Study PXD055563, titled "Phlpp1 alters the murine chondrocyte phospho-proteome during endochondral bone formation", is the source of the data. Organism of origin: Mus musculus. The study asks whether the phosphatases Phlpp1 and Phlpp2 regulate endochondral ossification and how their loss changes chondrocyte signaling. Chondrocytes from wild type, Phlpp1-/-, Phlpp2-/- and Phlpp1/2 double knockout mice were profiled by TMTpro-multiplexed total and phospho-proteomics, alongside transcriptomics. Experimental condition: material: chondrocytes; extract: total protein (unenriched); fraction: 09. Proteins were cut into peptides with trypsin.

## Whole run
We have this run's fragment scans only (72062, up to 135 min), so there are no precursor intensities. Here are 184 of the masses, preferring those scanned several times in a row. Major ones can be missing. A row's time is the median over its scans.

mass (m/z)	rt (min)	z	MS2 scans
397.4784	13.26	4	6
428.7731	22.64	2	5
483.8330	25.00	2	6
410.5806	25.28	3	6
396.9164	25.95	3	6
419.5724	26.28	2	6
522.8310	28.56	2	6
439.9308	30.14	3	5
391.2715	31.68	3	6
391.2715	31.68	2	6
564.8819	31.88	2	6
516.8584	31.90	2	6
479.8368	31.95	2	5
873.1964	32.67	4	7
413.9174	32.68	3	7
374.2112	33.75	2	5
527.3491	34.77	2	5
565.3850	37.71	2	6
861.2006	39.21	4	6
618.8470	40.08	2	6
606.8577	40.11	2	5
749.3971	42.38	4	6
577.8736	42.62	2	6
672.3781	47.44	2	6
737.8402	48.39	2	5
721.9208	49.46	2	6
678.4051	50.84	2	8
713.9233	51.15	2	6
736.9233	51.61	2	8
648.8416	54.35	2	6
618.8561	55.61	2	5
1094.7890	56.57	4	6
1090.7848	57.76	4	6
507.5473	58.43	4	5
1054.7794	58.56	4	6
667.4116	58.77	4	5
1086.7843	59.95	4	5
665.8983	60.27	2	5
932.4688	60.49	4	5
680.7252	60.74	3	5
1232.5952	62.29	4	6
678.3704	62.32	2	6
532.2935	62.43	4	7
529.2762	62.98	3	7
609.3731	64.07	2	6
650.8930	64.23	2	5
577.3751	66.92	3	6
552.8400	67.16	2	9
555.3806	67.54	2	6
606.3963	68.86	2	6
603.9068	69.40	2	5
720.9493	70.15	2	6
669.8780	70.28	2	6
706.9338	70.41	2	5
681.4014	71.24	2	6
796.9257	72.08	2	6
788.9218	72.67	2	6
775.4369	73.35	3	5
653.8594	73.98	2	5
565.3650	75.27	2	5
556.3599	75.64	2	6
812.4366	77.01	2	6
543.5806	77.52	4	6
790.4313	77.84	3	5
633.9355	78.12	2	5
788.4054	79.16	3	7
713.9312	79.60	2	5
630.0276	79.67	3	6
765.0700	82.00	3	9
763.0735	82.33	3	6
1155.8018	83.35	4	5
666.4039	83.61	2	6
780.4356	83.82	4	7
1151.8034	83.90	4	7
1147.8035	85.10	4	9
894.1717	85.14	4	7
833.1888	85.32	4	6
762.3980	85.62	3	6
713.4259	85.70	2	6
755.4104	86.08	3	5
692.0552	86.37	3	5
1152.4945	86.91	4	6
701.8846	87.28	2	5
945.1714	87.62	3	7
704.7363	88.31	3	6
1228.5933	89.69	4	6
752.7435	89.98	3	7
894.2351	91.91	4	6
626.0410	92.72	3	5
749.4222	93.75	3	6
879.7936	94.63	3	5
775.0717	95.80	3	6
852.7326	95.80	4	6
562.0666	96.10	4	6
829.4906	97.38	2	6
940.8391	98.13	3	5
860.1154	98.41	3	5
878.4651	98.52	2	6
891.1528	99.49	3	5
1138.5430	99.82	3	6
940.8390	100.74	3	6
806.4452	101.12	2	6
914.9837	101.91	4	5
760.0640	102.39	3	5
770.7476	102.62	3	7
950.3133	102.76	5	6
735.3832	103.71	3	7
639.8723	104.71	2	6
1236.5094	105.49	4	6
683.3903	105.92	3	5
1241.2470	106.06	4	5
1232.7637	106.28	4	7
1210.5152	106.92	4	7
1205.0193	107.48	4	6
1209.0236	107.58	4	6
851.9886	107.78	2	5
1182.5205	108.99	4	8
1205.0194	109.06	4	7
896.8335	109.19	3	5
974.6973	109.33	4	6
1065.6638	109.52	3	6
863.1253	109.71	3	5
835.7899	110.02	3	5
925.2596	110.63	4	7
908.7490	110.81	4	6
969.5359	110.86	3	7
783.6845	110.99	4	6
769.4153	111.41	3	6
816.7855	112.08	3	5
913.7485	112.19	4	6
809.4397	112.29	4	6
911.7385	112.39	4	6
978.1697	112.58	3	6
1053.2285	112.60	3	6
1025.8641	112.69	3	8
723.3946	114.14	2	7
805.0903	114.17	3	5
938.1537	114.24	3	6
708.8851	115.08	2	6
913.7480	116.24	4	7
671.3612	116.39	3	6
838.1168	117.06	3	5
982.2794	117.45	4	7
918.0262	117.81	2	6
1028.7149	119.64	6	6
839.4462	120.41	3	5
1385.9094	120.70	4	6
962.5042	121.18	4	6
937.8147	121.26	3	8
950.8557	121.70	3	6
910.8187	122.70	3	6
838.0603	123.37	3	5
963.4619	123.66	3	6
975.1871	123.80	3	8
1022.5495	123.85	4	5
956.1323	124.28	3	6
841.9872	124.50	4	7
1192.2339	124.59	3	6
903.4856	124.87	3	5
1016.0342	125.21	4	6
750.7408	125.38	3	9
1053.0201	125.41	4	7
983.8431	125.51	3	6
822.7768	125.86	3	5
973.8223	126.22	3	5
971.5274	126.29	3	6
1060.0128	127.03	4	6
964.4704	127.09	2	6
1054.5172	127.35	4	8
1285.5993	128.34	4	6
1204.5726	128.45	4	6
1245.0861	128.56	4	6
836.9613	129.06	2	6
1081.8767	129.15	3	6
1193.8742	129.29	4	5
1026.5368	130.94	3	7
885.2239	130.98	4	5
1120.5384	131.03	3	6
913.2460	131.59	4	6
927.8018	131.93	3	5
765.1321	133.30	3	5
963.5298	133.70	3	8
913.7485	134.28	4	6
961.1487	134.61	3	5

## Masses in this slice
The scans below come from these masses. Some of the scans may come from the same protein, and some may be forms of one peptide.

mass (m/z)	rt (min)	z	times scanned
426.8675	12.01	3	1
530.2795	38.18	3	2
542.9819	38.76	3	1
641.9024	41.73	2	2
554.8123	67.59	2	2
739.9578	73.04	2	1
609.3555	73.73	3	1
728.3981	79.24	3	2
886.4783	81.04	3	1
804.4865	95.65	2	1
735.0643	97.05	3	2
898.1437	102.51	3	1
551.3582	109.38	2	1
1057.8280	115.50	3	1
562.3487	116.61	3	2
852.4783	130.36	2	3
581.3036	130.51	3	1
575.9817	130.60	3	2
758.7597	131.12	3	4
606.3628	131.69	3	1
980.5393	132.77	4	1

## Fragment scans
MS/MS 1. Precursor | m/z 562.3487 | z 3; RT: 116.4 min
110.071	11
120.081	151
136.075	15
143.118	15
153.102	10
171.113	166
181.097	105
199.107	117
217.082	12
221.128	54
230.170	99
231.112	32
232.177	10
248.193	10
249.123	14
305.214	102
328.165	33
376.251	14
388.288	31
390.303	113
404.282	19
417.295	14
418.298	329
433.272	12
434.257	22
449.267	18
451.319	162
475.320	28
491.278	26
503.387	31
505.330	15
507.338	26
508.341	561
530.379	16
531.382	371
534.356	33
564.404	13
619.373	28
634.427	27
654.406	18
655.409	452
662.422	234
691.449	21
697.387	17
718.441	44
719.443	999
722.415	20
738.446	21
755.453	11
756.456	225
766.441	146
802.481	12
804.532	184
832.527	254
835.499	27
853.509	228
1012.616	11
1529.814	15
Possible sequences:
1) [TMTpro]-LLMGIPTFGK[TMTpro] (prob. 99%)
Protein: Chitinase-3-like protein 1 (Chi3l1, Q61362)
Assigned peaks: y1 at 451.319, y2 at 508.341, y3 at 655.409, y4 at 756.456, y5 at 853.509, b1 at 418.298, b2 at 531.382, b3 at 662.422, b4 at 719.443, b5 at 832.527, y4-H2O at 738.446, y5-H2O at 835.499, b7-H2O at 1012.616, a1 at 390.303, a2 at 503.387, a3 at 634.427, a4 at 691.449, a5 at 804.532, internal GI-CO at 143.118, internal GI at 171.113, internal PT-H2O at 181.097, internal PT at 199.107, internal TF-CO at 221.128, internal TF-H2O at 231.112, internal TF at 249.123, Imm-F at 120.081, tag ion at 305.214

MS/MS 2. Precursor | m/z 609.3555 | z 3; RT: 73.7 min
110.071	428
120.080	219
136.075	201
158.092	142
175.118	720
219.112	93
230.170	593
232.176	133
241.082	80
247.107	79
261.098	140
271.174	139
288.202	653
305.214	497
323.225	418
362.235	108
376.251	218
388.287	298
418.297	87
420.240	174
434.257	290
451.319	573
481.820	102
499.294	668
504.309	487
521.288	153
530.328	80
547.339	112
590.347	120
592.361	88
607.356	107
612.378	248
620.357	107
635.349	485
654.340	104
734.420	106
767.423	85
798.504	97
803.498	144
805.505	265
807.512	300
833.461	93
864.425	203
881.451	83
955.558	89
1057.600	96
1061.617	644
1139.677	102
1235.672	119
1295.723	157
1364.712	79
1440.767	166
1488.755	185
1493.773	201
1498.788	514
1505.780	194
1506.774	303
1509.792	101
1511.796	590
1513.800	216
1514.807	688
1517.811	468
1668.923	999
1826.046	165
Possible sequences:
1) [TMTpro]-ESVEDK[TMTpro]LELR (prob. 99%)
Protein: THO complex subunit 7 homolog (Thoc7, Q7TMY4)
Assigned peaks: y1 at 175.118, y2 at 288.202, y4 at 530.328, y5++ at 481.820, b1 at 434.257, b2 at 521.288, b3 at 620.357, b5 at 864.425, y1-NH3 at 158.092, y2-NH3 at 271.174, a3 at 592.361, prec at 1826.046, tag ion at 305.214

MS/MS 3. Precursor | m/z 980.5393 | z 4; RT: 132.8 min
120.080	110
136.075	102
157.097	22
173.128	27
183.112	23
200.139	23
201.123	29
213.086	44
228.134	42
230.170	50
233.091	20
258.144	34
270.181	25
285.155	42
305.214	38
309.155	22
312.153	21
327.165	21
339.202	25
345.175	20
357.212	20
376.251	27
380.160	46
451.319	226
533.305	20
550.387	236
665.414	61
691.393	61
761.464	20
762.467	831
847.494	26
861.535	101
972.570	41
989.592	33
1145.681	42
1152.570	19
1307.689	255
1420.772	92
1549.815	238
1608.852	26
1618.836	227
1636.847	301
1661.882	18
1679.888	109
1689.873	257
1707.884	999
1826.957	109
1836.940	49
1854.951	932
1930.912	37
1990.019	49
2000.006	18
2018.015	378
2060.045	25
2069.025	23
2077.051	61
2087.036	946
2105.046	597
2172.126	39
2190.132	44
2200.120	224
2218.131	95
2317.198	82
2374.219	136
Possible sequences:
1) [TMTpro]-ASLDRPFTDLESAFYSIVGLSSLGVQVPDVK[TMTpro] (prob. 99%)
Protein: Dolichyl-diphosphooligosaccharide--protein glycosyltransferase subunit 2 (Rpn2, Q9DBG6)
Assigned peaks: y1 at 451.319, y2 at 550.387, y3 at 665.414, y4 at 762.467, y5 at 861.535, y6 at 989.592, y8 at 1145.681, b1 at 376.251, b4 at 691.393, b5 at 847.494, b9 at 1307.689, b10 at 1420.772, b11 at 1549.815, b12 at 1636.847, b13 at 1707.884, b14 at 1854.951, b15 at 2018.015, b16 at 2105.046, b17 at 2218.131, b18 at 2317.198, b19 at 2374.219, y6-NH3 at 972.570, b12-H2O at 1618.836, b13-H2O at 1689.873, b14-H2O at 1836.940, b15-H2O at 2000.006, b16-H2O at 2087.036, b17-H2O at 2200.120, a12 at 1608.852, a13 at 1679.888, a14 at 1826.957, a15 at 1990.019, a16 at 2077.051, a17 at 2190.132, internal VG at 157.097, internal SL-CO at 173.128, internal SL-H2O at 183.112, internal VQ-CO at 200.139, internal SL at 201.123, internal PD at 213.086, internal VQ at 228.134, internal GLS at 258.144, internal IVG at 270.181, internal GVQ at 285.155, internal VPD at 312.153, internal GLSS at 345.175, internal SIVG at 357.212, Imm-F at 120.080, Imm-Y at 136.075, tag ion at 305.214

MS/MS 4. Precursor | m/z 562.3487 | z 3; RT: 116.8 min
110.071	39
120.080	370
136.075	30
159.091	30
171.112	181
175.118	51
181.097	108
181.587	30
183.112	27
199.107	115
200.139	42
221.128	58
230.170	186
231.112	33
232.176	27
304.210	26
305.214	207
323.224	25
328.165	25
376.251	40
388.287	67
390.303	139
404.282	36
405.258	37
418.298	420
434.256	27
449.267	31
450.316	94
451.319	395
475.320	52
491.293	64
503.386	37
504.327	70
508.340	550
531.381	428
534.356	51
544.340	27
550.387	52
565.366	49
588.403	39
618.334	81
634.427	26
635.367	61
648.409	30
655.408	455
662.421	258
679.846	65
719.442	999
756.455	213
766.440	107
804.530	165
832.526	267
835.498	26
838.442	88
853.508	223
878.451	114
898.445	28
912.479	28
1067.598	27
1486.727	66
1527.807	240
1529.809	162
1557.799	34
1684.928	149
Same precursor as scan 1 and at about the same time. The peaks in common include that scan's b3, b4, b5, y1, y2, y3, y4 and y5.
Possible sequences:
1) [TMTpro]-LLMGIPTFGK[TMTpro] (prob. 99%)
Protein: Chitinase-3-like protein 1 (Chi3l1, Q61362)
Assigned peaks: y1 at 451.319, y2 at 508.340, y3 at 655.408, y4 at 756.455, y5 at 853.508, b1 at 418.298, b2 at 531.381, b3 at 662.421, b4 at 719.442, b5 at 832.526, y5-H2O at 835.498, a1 at 390.303, a2 at 503.386, a3 at 634.427, a5 at 804.530, internal GI at 171.112, internal PT-H2O at 181.097, internal PT at 199.107, Imm-F at 120.080, tag ion at 305.214

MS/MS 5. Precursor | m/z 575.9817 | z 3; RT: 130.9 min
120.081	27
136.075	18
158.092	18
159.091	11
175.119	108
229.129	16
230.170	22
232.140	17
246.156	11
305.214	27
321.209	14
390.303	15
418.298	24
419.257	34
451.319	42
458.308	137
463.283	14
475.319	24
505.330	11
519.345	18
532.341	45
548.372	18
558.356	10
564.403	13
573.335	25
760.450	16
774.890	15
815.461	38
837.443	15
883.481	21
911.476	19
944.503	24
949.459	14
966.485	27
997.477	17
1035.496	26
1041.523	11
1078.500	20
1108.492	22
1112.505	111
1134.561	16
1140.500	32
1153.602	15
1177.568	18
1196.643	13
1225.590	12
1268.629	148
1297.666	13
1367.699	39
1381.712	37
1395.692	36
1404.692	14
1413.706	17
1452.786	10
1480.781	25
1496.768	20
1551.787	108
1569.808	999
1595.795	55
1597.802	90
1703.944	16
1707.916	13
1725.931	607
Possible sequences:
1) [TMTpro]-NIVEEIEDLVAR plus a sodium ion in place of a proton (+21.982 Da), site not determined (prob. 90%)
Protein: Dolichyl-diphosphooligosaccharide--protein glycosyltransferase subunit 2 (Rpn2, Q9DBG6)
Assigned peaks: y1 at 175.119, y2 at 246.156, y4 at 458.308, y5 at 573.335, y7 at 815.461, y8 at 966.485, b1 at 419.257, b2 at 532.341, b4 at 760.450, b5 at 911.476, b7 at 1153.602, b8 at 1268.629, b9 at 1381.712, b10 at 1480.781, y1-NH3 at 158.092, y2-NH3 at 229.129, y8-NH3 at 949.459, y9-NH3 at 1078.500, y10-NH3 at 1177.568, a5 at 883.481, a10 at 1452.786, prec at 1725.931, tag ion at 305.214

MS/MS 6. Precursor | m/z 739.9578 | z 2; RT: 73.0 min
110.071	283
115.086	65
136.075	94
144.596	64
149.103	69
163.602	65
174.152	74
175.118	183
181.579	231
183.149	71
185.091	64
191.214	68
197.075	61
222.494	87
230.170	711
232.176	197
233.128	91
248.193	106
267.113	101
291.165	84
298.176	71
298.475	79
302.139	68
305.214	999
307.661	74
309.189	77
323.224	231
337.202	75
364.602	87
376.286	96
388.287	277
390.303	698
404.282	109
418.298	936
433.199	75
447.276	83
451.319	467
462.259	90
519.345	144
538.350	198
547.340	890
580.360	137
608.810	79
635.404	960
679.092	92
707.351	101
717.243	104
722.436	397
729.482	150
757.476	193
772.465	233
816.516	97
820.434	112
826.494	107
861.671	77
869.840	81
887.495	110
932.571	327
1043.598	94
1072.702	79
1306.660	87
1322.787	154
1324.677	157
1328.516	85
Possible sequences:
1) [TMTpro]-IEPLSPSK[TMTpro] (prob. 99%)
Protein: FXYD domain-containing ion transport regulator 5 (Fxyd5, P97808)
Assigned peaks: y1 at 451.319, y2 at 538.350, y3 at 635.404, y4 at 722.436, y6 at 932.571, b1 at 418.298, b2 at 547.340, b4 at 757.476, y7-H2O at 1043.598, b5-H2O at 826.494, a1 at 390.303, a2 at 519.345, a4 at 729.482, internal SP at 185.091, internal PLS at 298.176, tag ion at 305.214

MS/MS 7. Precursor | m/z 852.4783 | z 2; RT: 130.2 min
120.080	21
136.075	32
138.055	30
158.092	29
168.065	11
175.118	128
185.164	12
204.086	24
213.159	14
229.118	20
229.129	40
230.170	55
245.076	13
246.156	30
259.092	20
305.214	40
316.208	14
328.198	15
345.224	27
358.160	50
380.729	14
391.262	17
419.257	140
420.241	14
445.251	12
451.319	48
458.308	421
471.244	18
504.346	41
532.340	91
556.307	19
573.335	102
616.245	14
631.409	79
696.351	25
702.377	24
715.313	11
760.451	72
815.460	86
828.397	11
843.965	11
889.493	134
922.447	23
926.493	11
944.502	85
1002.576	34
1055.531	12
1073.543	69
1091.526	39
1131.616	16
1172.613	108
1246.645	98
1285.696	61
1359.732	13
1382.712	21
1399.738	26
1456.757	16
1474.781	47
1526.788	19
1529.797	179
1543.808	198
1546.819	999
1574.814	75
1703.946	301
Relative to scan 5, this peptide measures about 21.98 Da lighter. Shared peaks include that scan's b1, b2, b4, y1, y2, y4, y5 and y7. Shifted by that mass: that scan's b5 to 889.493, b7 to 1131.616, b8 to 1246.645, b9 to 1359.732, y8 to 944.502.
Possible sequences:
1) [TMTpro]-NIVEEIEDLVAR (prob. 99%)
Protein: Dolichyl-diphosphooligosaccharide--protein glycosyltransferase subunit 2 (Rpn2, Q9DBG6)
Assigned peaks: y1 at 175.118, y2 at 246.156, y3 at 345.224, y4 at 458.308, y5 at 573.335, y6 at 702.377, y7 at 815.460, y8 at 944.502, y9 at 1073.543, y10 at 1172.613, y11 at 1285.696, b1 at 419.257, b2 at 532.340, b3 at 631.409, b4 at 760.451, b5 at 889.493, b6 at 1002.576, b7 at 1131.616, b8 at 1246.645, b9 at 1359.732, y1-NH3 at 158.092, y2-NH3 at 229.129, y3-NH3 at 328.198, y5-NH3 at 556.307, y8-H2O at 926.493, y9-H2O at 1055.531, a1 at 391.262, a2 at 504.346, prec-NH3++ at 843.965, prec at 1703.946, internal IV-CO at 185.164, internal IV at 213.159, internal VE at 229.118, internal ED at 245.076, internal EE at 259.092, internal VEE at 358.160, internal IVEE at 471.244, tag ion at 305.214

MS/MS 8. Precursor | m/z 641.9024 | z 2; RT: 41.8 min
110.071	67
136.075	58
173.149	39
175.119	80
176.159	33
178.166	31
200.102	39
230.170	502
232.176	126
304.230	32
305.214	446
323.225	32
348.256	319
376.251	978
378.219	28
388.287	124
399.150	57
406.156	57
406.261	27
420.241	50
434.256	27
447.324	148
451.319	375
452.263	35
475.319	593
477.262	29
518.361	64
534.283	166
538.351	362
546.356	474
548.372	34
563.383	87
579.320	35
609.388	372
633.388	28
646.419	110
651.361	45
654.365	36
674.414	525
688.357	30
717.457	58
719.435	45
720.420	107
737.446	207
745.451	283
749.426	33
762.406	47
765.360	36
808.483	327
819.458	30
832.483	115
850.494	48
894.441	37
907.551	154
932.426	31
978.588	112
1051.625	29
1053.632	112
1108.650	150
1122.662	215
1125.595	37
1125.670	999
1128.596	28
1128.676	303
Possible sequences:
1) [TMTpro]-LGAQASK[TMTpro] (prob. 98%)
Protein: Chitinase-3-like protein 1 (Chi3l1, Q61362)
Assigned peaks: y1 at 451.319, y2 at 538.351, y3 at 609.388, y4 at 737.446, y5 at 808.483, b2 at 475.319, b3 at 546.356, b4 at 674.414, b5 at 745.451, b6 at 832.483, y4-H2O at 719.435, y4-NH3 at 720.420, a2 at 447.324, a3 at 518.361, a4 at 646.419, a5 at 717.457, prec-NH3++ at 633.388, tag ion at 305.214

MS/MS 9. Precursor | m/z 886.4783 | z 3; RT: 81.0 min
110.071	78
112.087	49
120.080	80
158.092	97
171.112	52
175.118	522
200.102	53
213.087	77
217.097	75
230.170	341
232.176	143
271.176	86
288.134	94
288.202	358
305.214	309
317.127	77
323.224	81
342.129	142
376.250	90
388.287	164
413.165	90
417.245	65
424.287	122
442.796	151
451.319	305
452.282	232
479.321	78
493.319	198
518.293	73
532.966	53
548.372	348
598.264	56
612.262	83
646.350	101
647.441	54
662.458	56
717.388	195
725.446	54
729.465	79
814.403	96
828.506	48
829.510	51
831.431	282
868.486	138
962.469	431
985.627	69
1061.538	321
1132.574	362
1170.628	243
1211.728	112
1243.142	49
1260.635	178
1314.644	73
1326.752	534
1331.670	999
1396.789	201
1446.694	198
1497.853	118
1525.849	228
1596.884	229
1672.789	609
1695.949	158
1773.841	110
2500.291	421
Possible sequences:
1) [TMTpro]-FK[TMTpro]TPEDAQAVMNAQTEIR (prob. 99%)
Protein: La-related protein 7 (Larp7, Q05CL8)
Assigned peaks: y1 at 175.118, y2 at 288.202, y3 at 417.245, y4 at 518.293, y5 at 646.350, y6 at 717.388, y7 at 831.431, y8 at 962.469, y9 at 1061.538, y10 at 1132.574, y11 at 1260.635, y12 at 1331.670, y13 at 1446.694, y15 at 1672.789, y16 at 1773.841, b1 at 452.282, b2++ at 442.796, b3 at 985.627, b3++ at 493.319, b5 at 1211.728, b6 at 1326.752, b8 at 1525.849, b9 at 1596.884, b10 at 1695.949, y1-NH3 at 158.092, y2-NH3 at 271.176, y7-NH3 at 814.403, y12-NH3 at 1314.644, a1 at 424.287, a8 at 1497.853, internal AV at 171.112, internal AQ at 200.102, internal MNA at 317.127, internal PED at 342.129, internal PEDA at 413.165, internal PEDAQA at 612.262, Imm-R-NH3 at 112.087, Imm-F at 120.080, tag ion at 305.214

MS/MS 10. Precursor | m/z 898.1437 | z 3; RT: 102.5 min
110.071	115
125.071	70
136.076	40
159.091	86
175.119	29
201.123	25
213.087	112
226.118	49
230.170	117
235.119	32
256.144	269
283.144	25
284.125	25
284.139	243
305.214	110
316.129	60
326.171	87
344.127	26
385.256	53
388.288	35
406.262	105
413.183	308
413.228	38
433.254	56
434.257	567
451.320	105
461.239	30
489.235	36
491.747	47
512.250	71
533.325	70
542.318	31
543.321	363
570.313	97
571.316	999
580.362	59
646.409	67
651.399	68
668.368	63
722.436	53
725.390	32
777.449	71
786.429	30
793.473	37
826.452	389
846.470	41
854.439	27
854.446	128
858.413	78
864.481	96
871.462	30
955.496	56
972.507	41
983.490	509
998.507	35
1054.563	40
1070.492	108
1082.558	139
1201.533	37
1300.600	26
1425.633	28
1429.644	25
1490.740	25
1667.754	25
Possible sequences:
1) [TMTpro]-LDIMSPQLSSGSSLTSQAAEPLR (prob. 90%)
Protein: Thyroid hormone receptor interactor 11 (Trip11, B2RY51)
Assigned peaks: y1 at 175.119, y3 at 385.256, y8 at 871.462, y9 at 972.507, y15 at 1490.740, b2 at 533.325, b3 at 646.409, b4 at 777.449, b5 at 864.481, y8-NH3 at 854.439, b5-H2O at 846.470, tag ion at 305.214

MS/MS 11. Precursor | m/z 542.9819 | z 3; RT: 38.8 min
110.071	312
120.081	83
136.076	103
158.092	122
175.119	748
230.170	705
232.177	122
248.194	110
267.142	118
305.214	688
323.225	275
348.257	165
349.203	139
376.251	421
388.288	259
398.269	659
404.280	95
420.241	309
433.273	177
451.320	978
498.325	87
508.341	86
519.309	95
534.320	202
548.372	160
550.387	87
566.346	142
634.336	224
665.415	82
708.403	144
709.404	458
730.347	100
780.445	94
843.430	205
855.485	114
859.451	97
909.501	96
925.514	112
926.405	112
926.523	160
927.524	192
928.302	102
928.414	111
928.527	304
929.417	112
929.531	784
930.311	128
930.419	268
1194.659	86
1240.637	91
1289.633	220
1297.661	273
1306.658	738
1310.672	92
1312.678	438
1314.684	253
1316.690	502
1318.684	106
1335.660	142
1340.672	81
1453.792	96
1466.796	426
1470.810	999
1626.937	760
Possible sequences:
1) [TMTpro]-QTIEEK[TMTpro]DR (prob. 90%)
Protein: Thyroid hormone receptor interactor 11 (Trip11, B2RY51)
Assigned peaks: y1 at 175.119, y7 at 1194.659, b1 at 433.273, b2 at 534.320, y1-NH3 at 158.092, prec at 1626.937, tag ion at 305.214

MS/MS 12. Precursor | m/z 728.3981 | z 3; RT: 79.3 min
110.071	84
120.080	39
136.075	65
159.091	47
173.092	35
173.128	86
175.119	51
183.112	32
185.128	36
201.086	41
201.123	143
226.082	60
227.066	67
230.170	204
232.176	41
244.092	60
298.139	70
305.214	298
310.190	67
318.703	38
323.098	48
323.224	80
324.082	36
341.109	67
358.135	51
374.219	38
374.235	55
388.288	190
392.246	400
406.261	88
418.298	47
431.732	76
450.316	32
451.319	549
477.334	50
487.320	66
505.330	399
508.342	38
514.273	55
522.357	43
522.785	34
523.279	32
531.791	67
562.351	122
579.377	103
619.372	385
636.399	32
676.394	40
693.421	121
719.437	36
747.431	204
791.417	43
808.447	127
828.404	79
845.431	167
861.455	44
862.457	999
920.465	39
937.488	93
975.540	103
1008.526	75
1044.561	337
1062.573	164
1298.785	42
Possible sequences:
1) [TMTpro]-SLNQDISLAEDNQK[TMTpro] (prob. 99%)
Protein: Thyroid hormone receptor interactor 11 (Trip11, B2RY51)
Assigned peaks: y1 at 451.319, y2 at 579.377, y3 at 693.421, y4 at 808.447, y5 at 937.488, y6 at 1008.526, b1 at 392.246, b2 at 505.330, b3 at 619.372, b4 at 747.431, b5 at 862.457, b6 at 975.540, b7 at 1062.573, y2-NH3 at 562.351, y3-NH3 at 676.394, y4-NH3 at 791.417, y5-NH3 at 920.465, b2-H2O at 487.320, b5-NH3 at 845.431, b7-H2O at 1044.561, a2 at 477.334, a4 at 719.437, internal AE-CO at 173.092, internal IS-CO at 173.128, internal IS-H2O at 183.112, internal LA at 185.128, internal AE at 201.086, internal IS at 201.123, internal QD at 244.092, internal NQD at 358.135, tag ion at 305.214

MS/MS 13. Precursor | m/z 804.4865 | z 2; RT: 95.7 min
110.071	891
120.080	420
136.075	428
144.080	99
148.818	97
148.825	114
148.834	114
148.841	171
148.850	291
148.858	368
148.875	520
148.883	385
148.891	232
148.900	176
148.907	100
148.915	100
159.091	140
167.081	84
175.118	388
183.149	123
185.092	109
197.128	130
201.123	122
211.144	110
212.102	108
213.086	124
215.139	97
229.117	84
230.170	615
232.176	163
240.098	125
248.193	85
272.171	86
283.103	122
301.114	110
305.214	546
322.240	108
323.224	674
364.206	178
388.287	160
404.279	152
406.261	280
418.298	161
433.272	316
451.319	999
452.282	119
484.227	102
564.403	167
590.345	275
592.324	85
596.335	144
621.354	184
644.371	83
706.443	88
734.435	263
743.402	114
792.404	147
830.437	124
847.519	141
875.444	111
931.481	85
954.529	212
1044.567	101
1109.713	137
Possible sequences:
1) [TMTpro]-QYFSTLIK[TMTpro] (prob. 99%)
Protein: Chitinase-3-like protein 1 (Chi3l1, Q61362)
Assigned peaks: y1 at 451.319, y2 at 564.403, b1 at 433.272, b2 at 596.335, b3 at 743.402, b4 at 830.437, b5 at 931.481, b6 at 1044.567, Imm-F at 120.080, Imm-Y at 136.075, tag ion at 305.214

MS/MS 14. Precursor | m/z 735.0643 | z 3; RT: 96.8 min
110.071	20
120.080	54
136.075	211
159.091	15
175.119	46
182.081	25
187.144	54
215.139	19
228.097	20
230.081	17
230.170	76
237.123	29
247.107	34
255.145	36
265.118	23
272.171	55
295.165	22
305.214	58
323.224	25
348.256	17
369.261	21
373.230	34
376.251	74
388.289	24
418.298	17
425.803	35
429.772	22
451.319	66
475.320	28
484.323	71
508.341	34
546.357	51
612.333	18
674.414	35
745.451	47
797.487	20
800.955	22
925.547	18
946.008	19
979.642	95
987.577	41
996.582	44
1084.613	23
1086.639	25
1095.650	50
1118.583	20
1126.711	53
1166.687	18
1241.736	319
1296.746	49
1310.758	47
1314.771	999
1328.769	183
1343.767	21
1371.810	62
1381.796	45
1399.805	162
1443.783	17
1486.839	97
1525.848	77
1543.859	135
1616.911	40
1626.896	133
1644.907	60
Possible sequences:
1) [TMTpro]-K[TMTpro]IEFDSASGTYTLY (prob. 99%)
Protein: Dolichyl-diphosphooligosaccharide--protein glycosyltransferase subunit 2 (Rpn2, Q9DBG6)
Assigned peaks: y1 at 182.081, y2 at 295.165, b1++ at 369.261, b2++ at 425.803, b3 at 979.642, b4 at 1126.711, b5 at 1241.736, b6 at 1328.769, b7 at 1399.805, b8 at 1486.839, b9 at 1543.859, b10 at 1644.907, b6-H2O at 1310.758, b7-H2O at 1381.796, b9-H2O at 1525.848, b10-H2O at 1626.896, b12-H2O++ at 946.008, a7 at 1371.810, a10 at 1616.911, internal TL-CO at 187.144, internal TL at 215.139, internal TY-CO at 237.123, internal TY-H2O at 247.107, internal TY at 265.118, Imm-F at 120.080, Imm-Y at 136.075, tag ion at 305.214

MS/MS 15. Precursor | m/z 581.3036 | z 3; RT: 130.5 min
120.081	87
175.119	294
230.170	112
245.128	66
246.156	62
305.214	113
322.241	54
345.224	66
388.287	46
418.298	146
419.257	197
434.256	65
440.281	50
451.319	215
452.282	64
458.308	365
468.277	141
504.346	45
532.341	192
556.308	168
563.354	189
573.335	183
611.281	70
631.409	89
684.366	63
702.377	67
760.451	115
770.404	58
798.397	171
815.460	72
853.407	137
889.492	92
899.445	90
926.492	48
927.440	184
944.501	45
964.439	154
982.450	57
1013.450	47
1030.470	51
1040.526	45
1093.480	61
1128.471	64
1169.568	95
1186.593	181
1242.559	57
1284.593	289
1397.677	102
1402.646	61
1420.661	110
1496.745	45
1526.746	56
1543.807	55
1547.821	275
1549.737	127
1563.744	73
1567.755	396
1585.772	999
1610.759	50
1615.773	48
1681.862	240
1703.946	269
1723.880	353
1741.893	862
Relative to scan 7, this peptide measures about 37.95 Da heavier. The peaks in common include scan 7's y1, y2, y3, y4, y5, y6, y7 and y8. Shifted by that mass: that scan's b4 to 798.397, b5 to 927.440, b6 to 1040.526, b7 to 1169.568, b8 to 1284.593.
Possible sequences:
1) [TMTpro]-NIVEEIEDLVAR with a calcium ion in place of two protons (+37.947 Da) (unlocalised) (prob. 90%)
Protein: Dolichyl-diphosphooligosaccharide--protein glycosyltransferase subunit 2 (Rpn2, Q9DBG6)
Assigned peaks: y1 at 175.119, y2 at 246.156, y3 at 345.224, y4 at 458.308, y5 at 573.335, y6 at 702.377, y7 at 815.460, y8 at 944.501, b1 at 419.257, b2 at 532.341, b3 at 631.409, b4 at 798.397, b5 at 927.440, b6 at 1040.526, b7 at 1169.568, b8 at 1284.593, b9 at 1397.677, b10 at 1496.745, y5-NH3 at 556.308, y6-H2O at 684.366, y8-H2O at 926.492, y9-H2O at 1093.480, a2 at 504.346, a4 at 770.404, a5 at 899.445, prec at 1741.893, tag ion at 305.214

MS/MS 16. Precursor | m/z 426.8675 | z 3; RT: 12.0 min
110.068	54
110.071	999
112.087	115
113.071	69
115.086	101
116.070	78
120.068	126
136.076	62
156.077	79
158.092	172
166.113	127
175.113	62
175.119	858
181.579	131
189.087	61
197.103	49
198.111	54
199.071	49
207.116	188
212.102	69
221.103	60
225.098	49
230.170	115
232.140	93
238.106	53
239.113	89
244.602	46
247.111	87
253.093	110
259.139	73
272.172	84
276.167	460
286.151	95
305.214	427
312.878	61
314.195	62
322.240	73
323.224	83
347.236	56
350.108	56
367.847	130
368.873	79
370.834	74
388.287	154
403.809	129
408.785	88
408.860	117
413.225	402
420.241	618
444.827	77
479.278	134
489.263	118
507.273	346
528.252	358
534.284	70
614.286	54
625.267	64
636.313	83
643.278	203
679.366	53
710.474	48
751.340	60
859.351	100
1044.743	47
Possible sequences:
1) [TMTpro]-DSEDDHTR (prob. 99%)
Protein: NHS-like protein 1 (Nhsl1, Q8CAF4)
Assigned peaks: y1 at 175.119, y2 at 276.167, y3 at 413.225, y3++ at 207.116, y4 at 528.252, y5 at 643.278, y7 at 859.351, b1 at 420.241, b2 at 507.273, b3 at 636.313, b4 at 751.340, y1-NH3 at 158.092, y2-NH3 at 259.139, y3-H2O++ at 198.111, y5-H2O at 625.267, b2-H2O at 489.263, a2 at 479.278, internal HT-H2O at 221.103, internal DH-CO at 225.098, internal HT at 239.113, internal DH at 253.093, Imm-H at 110.071, Imm-R-NH3 at 112.087, tag ion at 305.214

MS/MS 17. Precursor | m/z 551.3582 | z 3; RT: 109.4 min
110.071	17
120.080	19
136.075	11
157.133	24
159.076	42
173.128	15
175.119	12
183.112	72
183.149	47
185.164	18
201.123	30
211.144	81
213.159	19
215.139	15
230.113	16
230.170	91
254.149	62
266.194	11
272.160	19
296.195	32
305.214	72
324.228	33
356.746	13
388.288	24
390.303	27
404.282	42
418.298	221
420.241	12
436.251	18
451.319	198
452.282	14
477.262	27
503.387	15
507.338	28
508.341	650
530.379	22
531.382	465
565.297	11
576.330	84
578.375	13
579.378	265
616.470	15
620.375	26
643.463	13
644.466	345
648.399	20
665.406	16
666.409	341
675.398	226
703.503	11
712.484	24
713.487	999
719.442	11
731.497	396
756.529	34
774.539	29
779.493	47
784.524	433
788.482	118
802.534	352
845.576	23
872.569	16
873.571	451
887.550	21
Possible sequences:
1) [TMTpro]-LLLSAALSAGK[TMTpro] (prob. 99%)
Protein: Chitinase-3-like protein 1 (Chi3l1, Q61362)
Assigned peaks: y1 at 451.319, y2 at 508.341, y3 at 579.378, y4 at 666.409, y5 at 779.493, b1 at 418.298, b2 at 531.382, b3 at 644.466, b4 at 731.497, b5 at 802.534, b6 at 873.571, y4-H2O at 648.399, y7-H2O++ at 452.282, b4-H2O at 713.487, b5-H2O at 784.524, a1 at 390.303, a2 at 503.387, a3 at 616.470, a4 at 703.503, a5 at 774.539, a6 at 845.576, internal SA at 159.076, internal LS-CO at 173.128, internal LS-H2O at 183.112, internal LS at 201.123, internal SAA at 230.113, internal LSA-H2O at 254.149, internal LSA at 272.160, tag ion at 305.214

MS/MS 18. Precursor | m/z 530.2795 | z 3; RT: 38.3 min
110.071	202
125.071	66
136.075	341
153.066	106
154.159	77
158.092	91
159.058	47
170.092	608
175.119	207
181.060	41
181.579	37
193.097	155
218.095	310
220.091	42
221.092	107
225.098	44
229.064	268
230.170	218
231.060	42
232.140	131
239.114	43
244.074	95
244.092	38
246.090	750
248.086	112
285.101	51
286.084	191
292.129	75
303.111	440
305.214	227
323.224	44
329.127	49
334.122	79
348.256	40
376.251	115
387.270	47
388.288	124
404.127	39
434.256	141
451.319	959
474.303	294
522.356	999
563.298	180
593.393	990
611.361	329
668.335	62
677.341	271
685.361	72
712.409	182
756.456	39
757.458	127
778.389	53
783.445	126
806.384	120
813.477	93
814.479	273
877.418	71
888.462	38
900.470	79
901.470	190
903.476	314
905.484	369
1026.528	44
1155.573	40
Possible sequences:
1) [TMTpro]-EENEATHSVLR (prob. 99%)
Protein: Thyroid hormone receptor interactor 11 (Trip11, B2RY51)
Assigned peaks: y1 at 175.119, y3 at 387.270, y4 at 474.303, y5 at 611.361, y6 at 712.409, y7 at 783.445, y9 at 1026.528, y10 at 1155.573, b1 at 434.256, b2 at 563.298, b3 at 677.341, b4 at 806.384, b5 at 877.418, y1-NH3 at 158.092, a4 at 778.389, Imm-H at 110.071, tag ion at 305.214

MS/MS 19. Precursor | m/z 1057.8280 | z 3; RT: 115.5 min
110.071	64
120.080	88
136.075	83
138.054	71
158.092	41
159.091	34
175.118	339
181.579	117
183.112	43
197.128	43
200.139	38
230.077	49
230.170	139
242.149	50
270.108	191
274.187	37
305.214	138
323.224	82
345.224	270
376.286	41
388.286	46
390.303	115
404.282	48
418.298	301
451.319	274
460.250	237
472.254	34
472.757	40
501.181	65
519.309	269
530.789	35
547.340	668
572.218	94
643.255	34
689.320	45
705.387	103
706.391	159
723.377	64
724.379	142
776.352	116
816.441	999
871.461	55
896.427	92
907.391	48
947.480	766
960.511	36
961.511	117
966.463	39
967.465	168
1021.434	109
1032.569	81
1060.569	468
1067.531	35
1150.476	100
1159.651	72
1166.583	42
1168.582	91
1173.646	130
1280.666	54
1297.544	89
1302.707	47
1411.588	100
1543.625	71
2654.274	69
Possible sequences:
1) [TMTpro]-IEPGDMLLQVNDMNFENMSNDDAVR (prob. 99%)
Protein: Segment polarity protein dishevelled homolog DVL-2 (Dvl2, Q60838)
Assigned peaks: y1 at 175.118, y2 at 274.187, y3 at 345.224, y4 at 460.250, y6 at 689.320, y7 at 776.352, y8 at 907.391, y9 at 1021.434, y10 at 1150.476, y11 at 1297.544, y12 at 1411.588, b1 at 418.298, b2 at 547.340, b5 at 816.441, b6 at 947.480, b7 at 1060.569, b8 at 1173.646, y1-NH3 at 158.092, a1 at 390.303, a7 at 1032.569, internal ND at 230.077, internal LQ at 242.149, internal PGD at 270.108, Imm-F at 120.080, tag ion at 305.214

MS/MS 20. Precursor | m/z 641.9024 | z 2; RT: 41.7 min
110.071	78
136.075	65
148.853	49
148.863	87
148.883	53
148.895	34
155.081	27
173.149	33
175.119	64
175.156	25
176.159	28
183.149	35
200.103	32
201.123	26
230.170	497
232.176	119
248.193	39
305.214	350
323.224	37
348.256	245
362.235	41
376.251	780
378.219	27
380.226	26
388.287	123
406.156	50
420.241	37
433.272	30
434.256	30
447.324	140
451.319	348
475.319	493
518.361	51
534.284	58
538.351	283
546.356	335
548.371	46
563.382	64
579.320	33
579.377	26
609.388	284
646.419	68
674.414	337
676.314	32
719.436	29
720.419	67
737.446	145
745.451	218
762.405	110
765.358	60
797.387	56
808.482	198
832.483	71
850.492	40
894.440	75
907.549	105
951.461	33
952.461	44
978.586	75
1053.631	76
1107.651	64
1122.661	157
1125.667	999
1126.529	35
Same precursor as scan 8 and at about the same time. The peaks in common include that scan's b4, b5, b6, y1, y2, y3, y4 and y5.
Possible sequences:
1) [TMTpro]-LGAQASK[TMTpro] (prob. 80%)
2) [TMTpro]-GLAQASK[TMTpro] (prob. 20%)
The order of two neighbouring residues is in doubt.
Protein: Chitinase-3-like protein 1 (Chi3l1, Q61362), if the peptide is right
Assigned peaks (first sequence): y1 at 451.319, y2 at 538.351, y3 at 609.388, y4 at 737.446, y5 at 808.482, b2 at 475.319, b3 at 546.356, b4 at 674.414, b5 at 745.451, b6 at 832.483, y4-H2O at 719.436, y4-NH3 at 720.419, a2 at 447.324, a3 at 518.361, a4 at 646.419, tag ion at 305.214

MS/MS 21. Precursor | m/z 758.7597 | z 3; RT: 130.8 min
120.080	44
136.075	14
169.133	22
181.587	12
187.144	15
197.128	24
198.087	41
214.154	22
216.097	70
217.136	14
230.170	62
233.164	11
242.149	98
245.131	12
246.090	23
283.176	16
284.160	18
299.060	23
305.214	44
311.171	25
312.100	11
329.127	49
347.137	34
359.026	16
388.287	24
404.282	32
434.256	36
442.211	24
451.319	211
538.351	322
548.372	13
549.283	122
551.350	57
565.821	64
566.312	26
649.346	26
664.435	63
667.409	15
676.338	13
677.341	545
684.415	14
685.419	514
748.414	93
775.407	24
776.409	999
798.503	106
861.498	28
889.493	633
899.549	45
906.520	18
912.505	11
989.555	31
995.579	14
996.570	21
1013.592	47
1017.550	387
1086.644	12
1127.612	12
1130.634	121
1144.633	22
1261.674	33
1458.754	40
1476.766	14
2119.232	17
Possible sequences:
1) [TMTpro]-EDQVIQLMNTIFSK[TMTpro] (prob. 99%)
Protein: Dolichyl-diphosphooligosaccharide--protein glycosyltransferase subunit 2 (Rpn2, Q9DBG6)
Assigned peaks: y1 at 451.319, y2 at 538.351, y3 at 685.419, y4 at 798.503, y5 at 899.549, y6 at 1013.592, y7 at 1144.633, b1 at 434.256, b2 at 549.283, b3 at 677.341, b4 at 776.409, b5 at 889.493, b6 at 1017.550, b7 at 1130.634, b8 at 1261.674, b10 at 1476.766, y3-H2O at 667.409, y6-H2O at 995.579, y6-NH3 at 996.570, y7-NH3 at 1127.612, y13-NH3++ at 912.505, b10-H2O at 1458.754, a3 at 649.346, a4 at 748.414, a5 at 861.498, a6 at 989.555, internal NT-H2O at 198.087, internal IQ-CO at 214.154, internal NT at 216.097, internal LM-CO at 217.136, internal IQ at 242.149, internal LM at 245.131, internal MN at 246.090, internal MNT-H2O at 329.127, internal MNT at 347.137, Imm-F at 120.080, tag ion at 305.214

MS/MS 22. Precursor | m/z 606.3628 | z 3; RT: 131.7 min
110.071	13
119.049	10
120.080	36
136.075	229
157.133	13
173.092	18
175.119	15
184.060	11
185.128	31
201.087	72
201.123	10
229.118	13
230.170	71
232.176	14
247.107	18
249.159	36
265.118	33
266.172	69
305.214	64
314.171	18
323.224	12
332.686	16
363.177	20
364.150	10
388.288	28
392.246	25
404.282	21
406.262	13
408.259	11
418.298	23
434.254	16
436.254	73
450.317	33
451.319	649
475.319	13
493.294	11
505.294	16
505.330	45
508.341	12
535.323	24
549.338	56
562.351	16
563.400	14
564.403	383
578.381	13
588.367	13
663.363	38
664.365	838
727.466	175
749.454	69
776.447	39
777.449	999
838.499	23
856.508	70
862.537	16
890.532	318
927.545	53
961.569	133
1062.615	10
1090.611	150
Possible sequences:
1) [TMTpro]-MLDILAEYLK[TMTpro] (prob. 99%)
Protein: Chromodomain-helicase-DNA-binding protein 1 (Chd1, P40201)
Assigned peaks: y1 at 451.319, y2 at 564.403, y3 at 727.466, y4 at 856.508, y5 at 927.545, b1 at 436.254, b2 at 549.338, b3 at 664.365, b4 at 777.449, b5 at 890.532, b6 at 961.569, b7 at 1090.611, y4-H2O at 838.499, a1 at 408.259, a4 at 749.454, a5 at 862.537, a7 at 1062.615, internal LA-CO at 157.133, internal AE-CO at 173.092, internal LA at 185.128, internal AE at 201.087, internal LD-CO at 201.123, internal LD at 229.118, internal LAE at 314.171, internal AEY at 364.150, Imm-Y at 136.075, tag ion at 305.214

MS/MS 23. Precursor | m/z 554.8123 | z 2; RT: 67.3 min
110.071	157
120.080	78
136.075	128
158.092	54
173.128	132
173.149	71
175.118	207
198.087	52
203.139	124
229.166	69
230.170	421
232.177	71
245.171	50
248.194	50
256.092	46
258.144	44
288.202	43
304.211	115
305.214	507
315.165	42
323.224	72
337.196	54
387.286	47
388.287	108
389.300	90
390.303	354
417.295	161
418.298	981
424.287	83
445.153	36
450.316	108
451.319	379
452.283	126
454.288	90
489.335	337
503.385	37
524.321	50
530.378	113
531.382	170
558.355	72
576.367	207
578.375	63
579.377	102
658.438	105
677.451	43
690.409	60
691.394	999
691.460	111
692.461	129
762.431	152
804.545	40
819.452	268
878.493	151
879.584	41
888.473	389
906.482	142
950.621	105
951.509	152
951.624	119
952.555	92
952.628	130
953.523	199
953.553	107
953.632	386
Possible sequences:
1) [TMTpro]-IASN[Deamidated]AGSIA (prob. 99%)
Protein: Large ribosomal subunit protein uL14 (Rpl23, P62830)
Assigned peaks: y2 at 203.139, b1 at 418.298, b2 at 489.335, b3 at 576.367, b4 at 691.394, b5 at 762.431, b6 at 819.452, b7 at 906.482, b3-H2O at 558.355, b7-H2O at 888.473, a1 at 390.303, a7 at 878.493, internal GSI at 258.144, tag ion at 305.214

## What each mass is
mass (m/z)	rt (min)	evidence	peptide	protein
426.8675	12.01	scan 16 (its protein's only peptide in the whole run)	[TMTpro]-DSEDDHTR	Nhsl1 (rests on one peptide)
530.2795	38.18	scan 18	[TMTpro]-EENEATHSVLR	Trip11
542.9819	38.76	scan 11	[TMTpro]-QTIEEK[TMTpro]DR	Trip11
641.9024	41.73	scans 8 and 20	[TMTpro]-LGAQASK[TMTpro]	Chi3l1
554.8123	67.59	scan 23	[TMTpro]-IASN[Deamidated]AGSIA	Rpl23
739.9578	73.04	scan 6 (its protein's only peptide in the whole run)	[TMTpro]-IEPLSPSK[TMTpro]	Fxyd5 (rests on one peptide)
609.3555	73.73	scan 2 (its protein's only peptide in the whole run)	[TMTpro]-ESVEDK[TMTpro]LELR	Thoc7 (rests on one peptide)
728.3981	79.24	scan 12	[TMTpro]-SLNQDISLAEDNQK[TMTpro]	Trip11
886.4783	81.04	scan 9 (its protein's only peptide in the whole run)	[TMTpro]-FK[TMTpro]TPEDAQAVMNAQTEIR	Larp7 (rests on one peptide)
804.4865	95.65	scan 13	[TMTpro]-QYFSTLIK[TMTpro]	Chi3l1
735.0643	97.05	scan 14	[TMTpro]-K[TMTpro]IEFDSASGTYTLY	Rpn2
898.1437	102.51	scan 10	[TMTpro]-LDIMSPQLSSGSSLTSQAAEPLR	Trip11
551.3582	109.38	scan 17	[TMTpro]-LLLSAALSAGK[TMTpro]	Chi3l1
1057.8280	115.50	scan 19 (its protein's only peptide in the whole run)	[TMTpro]-IEPGDMLLQVNDMNFENMSNDDAVR	Dvl2 (rests on one peptide)
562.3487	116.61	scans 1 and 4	[TMTpro]-LLMGIPTFGK[TMTpro]	Chi3l1
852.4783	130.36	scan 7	[TMTpro]-NIVEEIEDLVAR	Rpn2
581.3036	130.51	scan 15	[TMTpro]-NIVEEIEDLVAR and a calcium ion in place of two protons (+37.947 Da), position not fixed by the fragments	Rpn2
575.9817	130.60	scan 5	[TMTpro]-NIVEEIEDLVAR plus a sodium ion in place of a proton (+21.982 Da), site not determined	Rpn2
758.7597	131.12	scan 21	[TMTpro]-EDQVIQLMNTIFSK[TMTpro]	Rpn2
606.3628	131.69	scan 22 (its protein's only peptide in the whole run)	[TMTpro]-MLDILAEYLK[TMTpro]	Chd1 (rests on one peptide)
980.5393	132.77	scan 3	[TMTpro]-ASLDRPFTDLESAFYSIVGLSSLGVQVPDVK[TMTpro]	Rpn2

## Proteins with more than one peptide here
- Scans 1, 4, 8, 13 and 17: 4 peptides of Chitinase-3-like protein 1 (Chi3l1, Q61362). These scans cover residues 157-164, 181-191 and 256-272 of its 389 residues. Scan 20 may belong here too.
- Scans 3, 5, 7, 14, 15 and 21: 4 peptides of Dolichyl-diphosphooligosaccharide--protein glycosyltransferase subunit 2 (Rpn2, Q9DBG6). These scans cover residues 39-69, 179-190, 230-243 and 469-482 of its 631 residues.
- Scans 10, 11, 12 and 18: 4 peptides of Thyroid hormone receptor interactor 11 (Trip11, B2RY51). These scans cover residues 55-65, 406-419, 843-850 and 1306-1328 of its 1976 residues.